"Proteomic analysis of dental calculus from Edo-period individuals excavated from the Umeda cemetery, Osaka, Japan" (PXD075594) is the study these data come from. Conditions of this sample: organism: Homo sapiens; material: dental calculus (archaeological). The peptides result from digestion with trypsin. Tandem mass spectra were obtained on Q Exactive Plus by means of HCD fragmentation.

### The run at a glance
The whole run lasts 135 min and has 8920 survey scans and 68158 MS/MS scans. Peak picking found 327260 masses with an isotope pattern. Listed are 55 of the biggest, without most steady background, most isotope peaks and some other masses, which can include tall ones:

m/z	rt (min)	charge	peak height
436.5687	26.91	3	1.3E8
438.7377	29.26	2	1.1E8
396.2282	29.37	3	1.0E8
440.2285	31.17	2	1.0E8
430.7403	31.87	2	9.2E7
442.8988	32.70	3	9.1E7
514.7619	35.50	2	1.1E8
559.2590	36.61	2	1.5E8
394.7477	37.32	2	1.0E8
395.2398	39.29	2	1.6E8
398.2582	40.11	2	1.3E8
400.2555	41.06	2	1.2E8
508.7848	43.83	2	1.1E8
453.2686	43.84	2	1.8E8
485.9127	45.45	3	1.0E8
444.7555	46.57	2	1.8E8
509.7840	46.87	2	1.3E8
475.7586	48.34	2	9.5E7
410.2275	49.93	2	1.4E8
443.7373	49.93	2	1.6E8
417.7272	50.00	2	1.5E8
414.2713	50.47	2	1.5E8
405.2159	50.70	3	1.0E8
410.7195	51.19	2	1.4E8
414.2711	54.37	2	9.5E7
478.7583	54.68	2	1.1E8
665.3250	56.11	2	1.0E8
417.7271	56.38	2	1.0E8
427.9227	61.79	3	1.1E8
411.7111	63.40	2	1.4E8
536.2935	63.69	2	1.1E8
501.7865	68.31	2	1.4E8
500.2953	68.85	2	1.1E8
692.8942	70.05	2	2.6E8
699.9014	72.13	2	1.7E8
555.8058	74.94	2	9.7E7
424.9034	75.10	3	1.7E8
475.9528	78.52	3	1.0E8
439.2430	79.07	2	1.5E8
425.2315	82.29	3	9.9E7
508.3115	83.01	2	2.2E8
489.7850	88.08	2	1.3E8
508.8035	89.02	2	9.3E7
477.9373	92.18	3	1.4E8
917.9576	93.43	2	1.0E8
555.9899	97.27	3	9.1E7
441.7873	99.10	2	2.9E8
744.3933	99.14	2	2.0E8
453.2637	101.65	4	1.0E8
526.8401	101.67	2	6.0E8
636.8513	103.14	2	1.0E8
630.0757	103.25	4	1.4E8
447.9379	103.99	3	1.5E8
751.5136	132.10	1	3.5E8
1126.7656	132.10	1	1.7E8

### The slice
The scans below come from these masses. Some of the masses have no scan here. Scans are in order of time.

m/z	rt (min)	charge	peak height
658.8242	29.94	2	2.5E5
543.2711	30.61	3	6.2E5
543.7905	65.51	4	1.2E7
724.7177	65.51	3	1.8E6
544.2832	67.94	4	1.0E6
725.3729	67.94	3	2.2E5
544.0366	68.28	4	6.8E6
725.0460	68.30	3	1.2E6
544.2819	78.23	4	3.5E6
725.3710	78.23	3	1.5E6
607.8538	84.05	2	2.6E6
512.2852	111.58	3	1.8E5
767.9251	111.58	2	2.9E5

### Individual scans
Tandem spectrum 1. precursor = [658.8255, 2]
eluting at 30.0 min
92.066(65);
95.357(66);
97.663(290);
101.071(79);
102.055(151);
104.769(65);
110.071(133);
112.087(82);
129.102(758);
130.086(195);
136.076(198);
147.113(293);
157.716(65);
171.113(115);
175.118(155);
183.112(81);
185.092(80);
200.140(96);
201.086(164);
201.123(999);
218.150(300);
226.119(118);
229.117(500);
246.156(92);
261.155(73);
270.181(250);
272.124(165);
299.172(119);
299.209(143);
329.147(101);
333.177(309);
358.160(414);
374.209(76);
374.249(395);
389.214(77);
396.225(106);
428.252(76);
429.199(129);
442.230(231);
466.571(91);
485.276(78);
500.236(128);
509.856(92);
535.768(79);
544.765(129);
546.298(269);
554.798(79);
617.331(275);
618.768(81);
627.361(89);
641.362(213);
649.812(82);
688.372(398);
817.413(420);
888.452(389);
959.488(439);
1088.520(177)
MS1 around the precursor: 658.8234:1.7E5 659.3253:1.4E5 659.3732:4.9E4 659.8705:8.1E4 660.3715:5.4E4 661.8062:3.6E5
Fragment assignments: no assignments
Proposed peptide: not identified

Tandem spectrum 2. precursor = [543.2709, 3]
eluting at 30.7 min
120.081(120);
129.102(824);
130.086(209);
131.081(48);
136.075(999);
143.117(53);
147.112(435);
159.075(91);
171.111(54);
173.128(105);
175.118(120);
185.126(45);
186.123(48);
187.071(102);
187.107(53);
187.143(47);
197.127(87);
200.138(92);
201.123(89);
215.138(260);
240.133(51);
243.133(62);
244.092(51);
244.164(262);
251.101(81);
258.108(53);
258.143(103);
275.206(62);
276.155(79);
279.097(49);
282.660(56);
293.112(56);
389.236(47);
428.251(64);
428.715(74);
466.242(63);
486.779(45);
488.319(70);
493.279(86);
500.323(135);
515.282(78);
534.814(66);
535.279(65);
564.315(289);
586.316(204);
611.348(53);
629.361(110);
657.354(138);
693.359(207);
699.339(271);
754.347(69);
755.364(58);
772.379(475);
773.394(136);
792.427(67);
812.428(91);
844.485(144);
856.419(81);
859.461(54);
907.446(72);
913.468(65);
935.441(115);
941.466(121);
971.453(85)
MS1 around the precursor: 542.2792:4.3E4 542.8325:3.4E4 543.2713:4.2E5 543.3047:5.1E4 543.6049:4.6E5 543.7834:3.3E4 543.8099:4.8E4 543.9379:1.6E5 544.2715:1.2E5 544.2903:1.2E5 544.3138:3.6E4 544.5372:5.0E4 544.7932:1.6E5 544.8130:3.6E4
Fragment assignments: 136.075 [immonium Y]; 129.102 [y(1)-H2O]; 772.379 [b(8)]; 147.112 [y(1)]; 564.315 [y(5)]; 215.138 [internal EL-CO]; 130.086 [y(1)-NH3]; 693.359 [y(6)]; 586.316 [b(6)]; 657.354 [b(7)]; 935.441 [b(9)]; 629.361 [a(7)]; 173.128 [internal LS-CO]; 258.143 [b(5)++]; 187.071 [internal GE]; 159.075 [internal SA]; 201.123 [internal LS]; 493.279 [y(4)]; 971.453 [y(8)]; 251.101 [internal DY-CO]; 856.419 [y(7)]; 515.282 [b(5)]; 428.715 [y(7)++]; 907.446 [a(9)]; 792.427 [y(7)-CH4SO]; 428.251 [b(4)]; 243.133 [internal EL]; 275.206 [y(2)]; 755.364 [b(8)-NH3]; 293.112 [internal YE]; 282.660 [y(5)++]; 258.108 [internal AAD]; 279.097 [internal DY]; 186.123 [b(2)]; 131.081 [internal SA-CO]
Proposed peptide: KGELSAADYEAAM[Oxidation]KK
Conf.: confident

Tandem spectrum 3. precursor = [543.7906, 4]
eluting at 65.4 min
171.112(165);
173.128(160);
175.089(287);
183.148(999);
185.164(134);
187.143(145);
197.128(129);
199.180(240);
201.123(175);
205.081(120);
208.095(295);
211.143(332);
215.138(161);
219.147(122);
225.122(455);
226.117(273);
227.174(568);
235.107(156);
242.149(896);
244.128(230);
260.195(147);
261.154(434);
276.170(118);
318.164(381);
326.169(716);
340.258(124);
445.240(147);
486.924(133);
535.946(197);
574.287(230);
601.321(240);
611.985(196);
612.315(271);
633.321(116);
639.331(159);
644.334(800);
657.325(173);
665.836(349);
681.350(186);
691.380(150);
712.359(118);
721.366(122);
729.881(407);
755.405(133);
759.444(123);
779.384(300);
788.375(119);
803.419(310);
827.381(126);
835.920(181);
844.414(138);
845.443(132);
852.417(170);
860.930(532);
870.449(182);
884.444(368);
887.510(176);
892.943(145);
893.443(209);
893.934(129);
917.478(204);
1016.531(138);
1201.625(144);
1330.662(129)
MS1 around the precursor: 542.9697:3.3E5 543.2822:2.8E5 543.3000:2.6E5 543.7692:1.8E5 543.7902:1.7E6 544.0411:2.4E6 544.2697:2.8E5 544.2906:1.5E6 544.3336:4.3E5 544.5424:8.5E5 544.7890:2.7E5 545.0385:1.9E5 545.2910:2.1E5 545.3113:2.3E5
Fragment assignments: 183.148 [internal PL-CO]; 242.149 [b(2)]; 644.334 [y(17)+++]; 326.169 [internal PLD]; 860.930 [y(15)++]; 225.122 [b(2)-NH3]; 261.154 [y(2)]; 729.881 [y(13)++]; 665.836 [y(12)++]; 211.143 [internal PL]; 803.419 [y(14)++]; 226.117 [internal QP]; 612.315 [y(16)+++ isotope]; 601.321 [y(11)++]; 244.128 [y(2)-NH3]; 574.287 [y(15)+++]; 917.478 [y(16)++]; 535.946 [y(14)+++]; 611.985 [y(16)+++]; 887.510 [y(8)]; 657.325 [y(12)-NH3++]; 852.417 [y(15)-NH3++]; 1201.625 [y(11)]; 1016.531 [y(9)]; 486.924 [y(13)+++]; 1330.662 [y(12)]; 759.444 [y(7)]; 721.366 [y(13)-NH3++]; 276.170 [internal FK]
Proposed peptide: LQPLDFKENAEQSRAAINK
Conf.: confident

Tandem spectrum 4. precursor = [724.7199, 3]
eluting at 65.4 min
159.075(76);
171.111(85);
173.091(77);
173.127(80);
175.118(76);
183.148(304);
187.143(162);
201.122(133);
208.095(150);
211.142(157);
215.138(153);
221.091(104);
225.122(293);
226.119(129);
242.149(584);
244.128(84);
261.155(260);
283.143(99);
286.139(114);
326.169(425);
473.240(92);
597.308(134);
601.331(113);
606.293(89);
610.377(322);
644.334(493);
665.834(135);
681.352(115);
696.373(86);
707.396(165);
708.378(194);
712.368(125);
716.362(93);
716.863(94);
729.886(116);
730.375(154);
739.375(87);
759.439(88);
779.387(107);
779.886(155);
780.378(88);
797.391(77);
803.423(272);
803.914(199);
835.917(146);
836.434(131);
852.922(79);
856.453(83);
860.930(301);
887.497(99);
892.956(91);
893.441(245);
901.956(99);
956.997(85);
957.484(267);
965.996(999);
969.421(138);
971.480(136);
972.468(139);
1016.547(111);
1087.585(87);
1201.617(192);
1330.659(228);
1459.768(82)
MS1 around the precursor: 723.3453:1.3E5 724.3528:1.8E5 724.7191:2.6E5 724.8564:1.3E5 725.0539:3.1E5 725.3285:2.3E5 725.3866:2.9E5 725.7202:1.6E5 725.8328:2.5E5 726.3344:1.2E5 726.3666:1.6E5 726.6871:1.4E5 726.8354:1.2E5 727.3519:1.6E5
The same neutral mass as scan 3, in a different charge state and at about the same time. Recurring here: that scan's y(9), y(11), y(12), y(12)++, y(13)++, y(14)++, y(15)++ and y(17)+++.
Fragment assignments: 965.996 [y(17)++]; 242.149 [b(2)]; 644.334 [y(17)+++]; 326.169 [internal PLD]; 860.930 [y(15)++]; 225.122 [b(2)-NH3]; 803.423 [y(14)++]; 957.484 [y(17)-NH3++]; 261.155 [y(2)]; 1330.659 [y(12)]; 1201.617 [y(11)]; 730.375 [internal PLDFKE]; 665.834 [y(12)++]; 729.886 [y(13)++]; 601.331 [internal PLDFK]; 1016.547 [y(9)]; 887.497 [y(8)]; 473.240 [internal PLDF]; 759.439 [y(7)]; 1087.585 [y(10)]; 696.373 [b(6)-H2O]; 956.997 [y(17)-H2O++]; 244.128 [y(2)-NH3]
Proposed peptide: LQPLDFKENAEQSRAAINK
Conf.: confident

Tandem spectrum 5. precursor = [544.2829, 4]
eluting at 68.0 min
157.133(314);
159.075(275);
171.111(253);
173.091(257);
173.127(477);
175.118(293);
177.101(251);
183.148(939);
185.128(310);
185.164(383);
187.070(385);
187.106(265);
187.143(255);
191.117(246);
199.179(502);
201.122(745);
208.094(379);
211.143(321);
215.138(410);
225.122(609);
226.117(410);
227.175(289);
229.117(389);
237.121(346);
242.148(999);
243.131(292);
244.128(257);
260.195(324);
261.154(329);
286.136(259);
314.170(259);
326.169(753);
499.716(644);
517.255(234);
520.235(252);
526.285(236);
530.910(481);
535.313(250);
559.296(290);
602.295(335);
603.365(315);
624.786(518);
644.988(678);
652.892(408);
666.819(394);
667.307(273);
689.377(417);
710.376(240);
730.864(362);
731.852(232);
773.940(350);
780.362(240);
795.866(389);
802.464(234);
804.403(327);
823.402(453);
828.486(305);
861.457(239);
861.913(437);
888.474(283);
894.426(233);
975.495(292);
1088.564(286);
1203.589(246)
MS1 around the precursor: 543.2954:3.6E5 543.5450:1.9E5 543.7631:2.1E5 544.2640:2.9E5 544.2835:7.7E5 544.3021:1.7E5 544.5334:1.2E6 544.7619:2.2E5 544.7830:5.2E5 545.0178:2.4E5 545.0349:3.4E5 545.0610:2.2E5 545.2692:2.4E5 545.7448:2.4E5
Compared with scan 4, this peptide measures about 1.96 Da heavier. The peaks in common include scan 4's b(2) and y(2). Shifted by that mass, divided by the ion's charge: scan 4's y(11) to 1203.589, y(12)++ to 666.819, y(13)++ to 730.864, y(14)++ to 804.403, y(15)++ to 861.913.
Fragment assignments: 242.148 [b(2)]; 326.169 [internal PLD]; 644.988 [y(17)+++]; 225.122 [b(2)-NH3]; 861.913 [y(15)++]; 666.819 [y(12)++]; 730.864 [y(13)++]; 602.295 [y(11)++]; 261.154 [y(2)]; 804.403 [y(14)++]; 1088.564 [y(10)]; 888.474 [y(8)]; 244.128 [y(2)-NH3]; 520.235 [internal DFKE]; 1203.589 [y(11)]
Proposed peptide: LQPLDFKEN[Deamidated]AEQ[Deamidated]SRAAINK
Conf.: fairly confident
Runners-up: LQPLDFKEN[Deamidated]AEQSRAAIN[Deamidated]K (doubtful)
The fragments leave the site open.

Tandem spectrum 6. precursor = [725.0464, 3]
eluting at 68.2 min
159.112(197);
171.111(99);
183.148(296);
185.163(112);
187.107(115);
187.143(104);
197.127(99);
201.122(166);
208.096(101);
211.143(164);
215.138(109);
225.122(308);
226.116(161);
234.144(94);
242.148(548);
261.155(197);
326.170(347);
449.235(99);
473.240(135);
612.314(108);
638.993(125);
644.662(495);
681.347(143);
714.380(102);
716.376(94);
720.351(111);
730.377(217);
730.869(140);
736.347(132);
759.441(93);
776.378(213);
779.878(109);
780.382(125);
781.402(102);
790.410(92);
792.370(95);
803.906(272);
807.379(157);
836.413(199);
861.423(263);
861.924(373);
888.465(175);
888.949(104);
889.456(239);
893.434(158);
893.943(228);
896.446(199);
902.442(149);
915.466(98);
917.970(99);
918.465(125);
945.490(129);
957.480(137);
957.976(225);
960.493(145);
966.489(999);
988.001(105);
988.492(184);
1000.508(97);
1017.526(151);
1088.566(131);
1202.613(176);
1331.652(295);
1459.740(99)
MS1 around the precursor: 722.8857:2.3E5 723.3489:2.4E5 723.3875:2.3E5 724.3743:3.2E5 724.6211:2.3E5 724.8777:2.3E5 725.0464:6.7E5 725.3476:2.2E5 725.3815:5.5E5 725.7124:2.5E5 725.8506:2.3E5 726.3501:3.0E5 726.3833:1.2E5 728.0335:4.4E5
Relative to scan 5, this peptide measures about 0.99 Da lighter. Recurring here: that scan's b(2), y(2) and y(10). Moved by the same mass, divided by the ion's charge: scan 5's y(11) to 1202.613, y(13)++ to 730.377, y(14)++ to 803.906, y(15)++ to 861.423, y(17)+++ to 644.662.
Fragment assignments: 966.489 [y(17)++]; 242.148 [b(2)]; 644.662 [y(17)+++]; 861.924 [y(15)++ isotope]; 326.170 [internal PLD]; 225.122 [b(2)-NH3]; 1331.652 [y(12)]; 803.906 [y(14)++]; 861.423 [y(15)++]; 957.976 [y(17)-NH3++]; 730.377 [y(13)++]; 261.155 [y(2)]; 1202.613 [y(11)]; 1017.526 [y(9)]; 957.480 [y(17)-H2O++]; 473.240 [internal PLDF]; 1088.566 [y(10)]; 918.465 [y(16)++ isotope]; 612.314 [y(16)+++]; 714.380 [b(6)]; 1459.740 [y(13)]; 917.970 [y(16)++]; 1000.508 [y(9)-NH3]; 759.441 [y(7)]
Proposed peptide: LQPLDFKENAEQ[Deamidated]SRAAINK
Conf.: fairly confident

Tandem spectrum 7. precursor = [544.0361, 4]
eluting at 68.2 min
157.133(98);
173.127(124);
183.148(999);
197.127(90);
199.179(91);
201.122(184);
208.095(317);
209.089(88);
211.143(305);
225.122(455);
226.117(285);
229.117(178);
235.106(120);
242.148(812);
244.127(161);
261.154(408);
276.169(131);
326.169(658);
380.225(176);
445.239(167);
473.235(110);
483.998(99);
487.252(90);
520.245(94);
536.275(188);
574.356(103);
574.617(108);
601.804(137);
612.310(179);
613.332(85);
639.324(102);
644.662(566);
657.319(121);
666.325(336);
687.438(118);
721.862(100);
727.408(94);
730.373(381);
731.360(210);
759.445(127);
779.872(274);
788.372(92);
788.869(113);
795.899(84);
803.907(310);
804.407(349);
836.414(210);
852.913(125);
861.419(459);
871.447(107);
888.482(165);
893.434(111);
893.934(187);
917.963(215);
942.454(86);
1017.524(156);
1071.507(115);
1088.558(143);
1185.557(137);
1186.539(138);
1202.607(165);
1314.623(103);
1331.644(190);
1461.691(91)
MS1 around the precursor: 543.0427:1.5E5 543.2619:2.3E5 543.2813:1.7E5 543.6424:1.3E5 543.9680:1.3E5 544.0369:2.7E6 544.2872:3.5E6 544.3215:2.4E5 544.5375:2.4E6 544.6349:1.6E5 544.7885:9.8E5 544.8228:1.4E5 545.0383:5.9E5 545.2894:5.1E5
The same neutral mass as scan 6, at another charge and at about the same time. Shared peaks include scan 6's y(11), y(12), y(13)++, y(14)++, y(15)++, y(16)++, y(16)+++ and y(17)+++.
Fragment assignments: 183.148 [internal PL-CO]; 242.148 [b(2)]; 326.169 [internal PLD]; 644.662 [y(17)+++]; 861.419 [y(15)++]; 225.122 [b(2)-NH3]; 261.154 [y(2)]; 730.373 [y(13)++]; 804.407 [y(14)++ isotope]; 666.325 [y(12)++]; 803.907 [y(14)++]; 211.143 [internal PL]; 226.117 [internal QP]; 917.963 [y(16)++]; 1331.644 [y(12)]; 536.275 [y(14)+++]; 201.122 [internal LD-CO]; 612.310 [y(16)+++]; 229.117 [internal LD]; 380.225 [y(7)++]; 1202.607 [y(11)]; 888.482 [y(8)]; 244.127 [y(2)-NH3]; 1017.524 [y(9)]; 1088.558 [y(10)]; 601.804 [y(11)++]; 276.169 [internal FK]; 759.445 [y(7)]; 852.913 [y(15)-NH3++]; 657.319 [y(12)-H2O++]; 473.235 [internal PLDF]; 574.617 [y(15)+++]; 1314.623 [y(12)-NH3]; 721.862 [y(13)-NH3++]; 487.252 [y(13)+++]
Proposed peptide: LQPLDFKENAEQ[Deamidated]SRAAINK
Conf.: confident

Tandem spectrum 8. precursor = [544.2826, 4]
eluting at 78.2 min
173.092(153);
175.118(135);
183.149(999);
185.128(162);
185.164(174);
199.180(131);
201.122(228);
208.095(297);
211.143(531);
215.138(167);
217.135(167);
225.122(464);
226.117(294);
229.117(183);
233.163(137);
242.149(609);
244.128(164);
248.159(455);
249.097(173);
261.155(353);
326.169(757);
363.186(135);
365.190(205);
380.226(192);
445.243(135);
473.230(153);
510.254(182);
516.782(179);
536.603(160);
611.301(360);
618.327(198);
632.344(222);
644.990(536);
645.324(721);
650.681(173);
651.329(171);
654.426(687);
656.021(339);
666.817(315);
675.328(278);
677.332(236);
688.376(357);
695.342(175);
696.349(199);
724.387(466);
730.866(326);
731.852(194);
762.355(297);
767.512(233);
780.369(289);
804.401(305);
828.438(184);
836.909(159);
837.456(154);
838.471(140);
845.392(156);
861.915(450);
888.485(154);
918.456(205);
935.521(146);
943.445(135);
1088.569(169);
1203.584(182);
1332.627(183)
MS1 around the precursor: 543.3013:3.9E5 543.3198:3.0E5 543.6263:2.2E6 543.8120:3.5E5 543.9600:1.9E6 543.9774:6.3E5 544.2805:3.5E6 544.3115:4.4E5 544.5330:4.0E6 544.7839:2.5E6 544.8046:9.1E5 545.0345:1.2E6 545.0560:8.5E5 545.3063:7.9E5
Same precursor as scan 5, but 10 min later. The peaks in common include scan 5's y(8), y(10), y(11), y(12)++, y(13)++, y(14)++, y(15)++ and y(17)+++.
Fragment assignments: 326.169 [internal PLD]; 645.324 [y(17)+++ isotope]; 242.149 [b(2)]; 644.990 [y(17)+++]; 225.122 [b(2)-NH3]; 861.915 [y(15)++]; 261.155 [y(2)]; 730.866 [y(13)++]; 666.817 [y(12)++]; 804.401 [y(14)++]; 918.456 [y(16)++]; 380.226 [y(7)++]; 1332.627 [y(12)]; 1203.584 [y(11)]; 1088.569 [y(10)]; 244.128 [y(2)-NH3]; 536.603 [y(14)+++]; 888.485 [y(8)]
Proposed peptide: LQPLDFKEN[Deamidated]AEQ[Deamidated]SRAAINK
Conf.: confident

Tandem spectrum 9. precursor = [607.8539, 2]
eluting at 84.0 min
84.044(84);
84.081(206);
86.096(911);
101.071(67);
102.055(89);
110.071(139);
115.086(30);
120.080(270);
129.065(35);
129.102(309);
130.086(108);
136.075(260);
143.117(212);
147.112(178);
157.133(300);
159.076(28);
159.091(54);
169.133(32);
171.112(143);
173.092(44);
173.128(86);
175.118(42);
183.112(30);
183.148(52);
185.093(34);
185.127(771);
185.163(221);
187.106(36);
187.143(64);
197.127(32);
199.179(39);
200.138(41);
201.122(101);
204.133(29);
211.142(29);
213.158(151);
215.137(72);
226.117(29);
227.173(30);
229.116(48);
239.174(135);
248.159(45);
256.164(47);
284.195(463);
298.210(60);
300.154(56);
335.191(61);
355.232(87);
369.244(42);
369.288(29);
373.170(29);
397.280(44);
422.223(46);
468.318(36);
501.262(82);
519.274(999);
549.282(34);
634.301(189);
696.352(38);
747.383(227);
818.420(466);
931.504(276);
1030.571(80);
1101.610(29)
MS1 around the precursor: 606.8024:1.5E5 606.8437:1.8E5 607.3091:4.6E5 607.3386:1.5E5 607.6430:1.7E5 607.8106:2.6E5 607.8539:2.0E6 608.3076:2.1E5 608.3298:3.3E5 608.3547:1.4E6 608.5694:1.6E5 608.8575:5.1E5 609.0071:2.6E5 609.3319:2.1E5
Fragment assignments: 519.274 [y(5)]; 86.096 [immonium L/I]; 185.127 [b(2)]; 818.420 [y(8)]; 284.195 [b(3)]; 129.102 [y(1)-H2O]; 157.133 [a(2)]; 931.504 [y(9)]; 747.383 [y(7)]; 185.163 [internal VL-CO]; 143.117 [internal AV-CO]; 84.081 [immonium K-NH3]; 634.301 [y(6)]; 147.112 [y(1)]; 213.158 [internal VL]; 171.112 [internal AV]; 130.086 [y(1)-NH3]; 201.122 [internal ID-CO]; 355.232 [internal AVLA]; 501.262 [y(5)-H2O]; 1030.571 [y(10)]; 335.191 [y(3)]; 298.210 [internal LAI]; 300.154 [internal AID]; 229.116 [internal ID]; 422.223 [y(4)]; 248.159 [y(2)]; 397.280 [b(4)]; 468.318 [b(5)]; 185.093 [internal PS]; 373.170 [internal PSST]; 1101.610 [y(11)]
Proposed peptide: LAVLAIDPSSTK
Conf.: confident

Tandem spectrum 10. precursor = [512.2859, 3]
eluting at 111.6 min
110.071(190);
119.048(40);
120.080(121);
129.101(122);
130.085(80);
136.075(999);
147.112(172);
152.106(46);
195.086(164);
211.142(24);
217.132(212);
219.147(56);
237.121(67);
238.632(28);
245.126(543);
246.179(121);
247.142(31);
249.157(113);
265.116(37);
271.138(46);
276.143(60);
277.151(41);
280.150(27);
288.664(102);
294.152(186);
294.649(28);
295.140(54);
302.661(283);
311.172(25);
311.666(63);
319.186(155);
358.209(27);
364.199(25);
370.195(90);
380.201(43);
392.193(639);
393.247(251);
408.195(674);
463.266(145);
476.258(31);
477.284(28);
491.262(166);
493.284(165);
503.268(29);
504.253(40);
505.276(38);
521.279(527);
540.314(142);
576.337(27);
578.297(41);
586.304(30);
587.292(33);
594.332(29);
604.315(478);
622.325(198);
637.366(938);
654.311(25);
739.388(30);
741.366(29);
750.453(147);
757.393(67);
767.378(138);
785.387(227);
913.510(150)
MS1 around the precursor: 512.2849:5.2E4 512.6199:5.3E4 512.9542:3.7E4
Fragment assignments: 136.075 [immonium Y]; 637.366 [y(5)]; 408.195 [b(4)]; 392.193 [internal PFF]; 245.126 [internal PF]; 521.279 [b(5)]; 604.315 [b(6)-H2O]; 302.661 [b(6)-H2O++]; 393.247 [y(3)]; 785.387 [b(7)]; 217.132 [internal PF-CO]; 622.325 [b(6)]; 110.071 [immonium H]; 294.152 [b(3)]; 147.112 [y(1)]; 491.262 [internal PFFV]; 493.284 [a(5)]; 195.086 [b(2)]; 319.186 [y(5)++]; 913.510 [y(7)]; 750.453 [y(6)]; 540.314 [y(4)]; 767.378 [b(7)-H2O]; 129.101 [y(1)-H2O]; 246.179 [y(2)]; 120.080 [immonium F]; 249.157 [internal YL-CO]; 130.085 [y(1)-NH3]; 757.393 [a(7)]; 237.121 [internal TY-CO]; 311.666 [b(6)++]; 276.143 [b(3)-H2O]; 219.147 [internal FV-CO]; 295.140 [internal FF]; 271.138 [internal GVN]; 380.201 [a(4)]; 277.151 [internal YL]; 504.253 [b(5)-NH3]; 505.276 [internal LPFF]; 265.116 [internal TY]; 247.142 [internal FV]; 594.332 [a(6)]; 503.268 [b(5)-H2O]; 358.209 [internal LPF]; 211.142 [internal LP]
Proposed peptide: HGVNLTYLPFFVK
Conf.: confident

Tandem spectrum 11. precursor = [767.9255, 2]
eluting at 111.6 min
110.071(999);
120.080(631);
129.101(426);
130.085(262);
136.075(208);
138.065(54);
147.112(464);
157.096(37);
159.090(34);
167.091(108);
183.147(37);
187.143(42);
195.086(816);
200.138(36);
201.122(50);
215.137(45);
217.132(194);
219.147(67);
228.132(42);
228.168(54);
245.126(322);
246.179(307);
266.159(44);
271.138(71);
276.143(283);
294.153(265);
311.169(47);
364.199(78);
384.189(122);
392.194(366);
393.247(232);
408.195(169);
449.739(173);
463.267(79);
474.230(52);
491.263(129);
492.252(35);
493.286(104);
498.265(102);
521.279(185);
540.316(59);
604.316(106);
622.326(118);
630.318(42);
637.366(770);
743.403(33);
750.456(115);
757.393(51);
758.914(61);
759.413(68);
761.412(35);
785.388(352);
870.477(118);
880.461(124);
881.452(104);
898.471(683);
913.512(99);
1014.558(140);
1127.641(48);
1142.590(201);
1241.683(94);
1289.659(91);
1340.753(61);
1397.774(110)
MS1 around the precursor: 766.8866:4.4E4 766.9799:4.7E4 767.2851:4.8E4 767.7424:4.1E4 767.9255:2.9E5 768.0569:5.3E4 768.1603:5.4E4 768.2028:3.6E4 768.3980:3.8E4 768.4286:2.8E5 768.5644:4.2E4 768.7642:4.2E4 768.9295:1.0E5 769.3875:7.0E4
Same neutral mass as scan 10, in a different charge state and at about the same time. Shared peaks include that scan's b(7), y(1), y(2), y(3), y(4), y(5), y(6) and y(7).
Fragment assignments: 110.071 [immonium H]; 195.086 [b(2)]; 637.366 [y(5)]; 898.471 [b(8)]; 120.080 [immonium F]; 147.112 [y(1)]; 129.101 [y(1)-H2O]; 392.194 [internal PFF]; 785.388 [b(7)]; 245.126 [internal PF]; 246.179 [y(2)]; 276.143 [b(3)-H2O]; 294.153 [b(3)]; 130.085 [y(1)-NH3]; 393.247 [y(3)]; 136.075 [immonium Y]; 1142.590 [b(10)]; 217.132 [internal PF-CO]; 521.279 [b(5)]; 449.739 [b(8)++]; 408.195 [b(4)]; 1014.558 [y(8)]; 491.263 [internal PFFV]; 880.461 [b(8)-H2O]; 384.189 [b(7)-H2O++]; 870.477 [a(8)]; 622.326 [b(6)]; 750.456 [y(6)]; 1397.774 [y(12)]; 167.091 [a(2)]; 604.316 [b(6)-H2O]; 493.286 [a(5)]; 881.452 [b(8)-NH3]; 498.265 [b(9)++]; 913.512 [y(7)]; 1241.683 [y(10)]; 1289.659 [b(11)]; 271.138 [internal GVN]; 759.413 [parent-H2O++ isotope]; 1340.753 [y(11)]; 758.914 [parent-H2O++]; 540.316 [y(4)]; 228.168 [y(2)-H2O]; 757.393 [a(7)]; 1127.641 [y(9)]; 215.137 [internal LT]; 266.159 [a(3)]; 228.132 [internal NL]; 187.143 [internal LT-CO]; 157.096 [internal GV]; 200.138 [internal NL-CO]
Proposed peptide: HGVNLTYLPFFVK
Conf.: confident

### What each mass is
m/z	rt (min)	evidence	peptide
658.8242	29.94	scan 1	unlabelled
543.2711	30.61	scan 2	KGELSAADYEAAM[Oxidation]KK
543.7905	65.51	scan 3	LQPLDFKENAEQSRAAINK
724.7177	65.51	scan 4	LQPLDFKENAEQSRAAINK
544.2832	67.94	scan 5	LQPLDFKEN[Deamidated]AEQ[Deamidated]SRAAINK (site uncertain)
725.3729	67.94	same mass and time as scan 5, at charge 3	LQPLDFKEN[Deamidated]AEQ[Deamidated]SRAAINK (site uncertain)
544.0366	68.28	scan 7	LQPLDFKENAEQ[Deamidated]SRAAINK
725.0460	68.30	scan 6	LQPLDFKENAEQ[Deamidated]SRAAINK
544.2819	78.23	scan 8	LQPLDFKEN[Deamidated]AEQ[Deamidated]SRAAINK
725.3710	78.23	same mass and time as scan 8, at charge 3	LQPLDFKEN[Deamidated]AEQ[Deamidated]SRAAINK
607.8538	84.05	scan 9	LAVLAIDPSSTK
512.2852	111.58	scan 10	HGVNLTYLPFFVK
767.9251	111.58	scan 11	HGVNLTYLPFFVK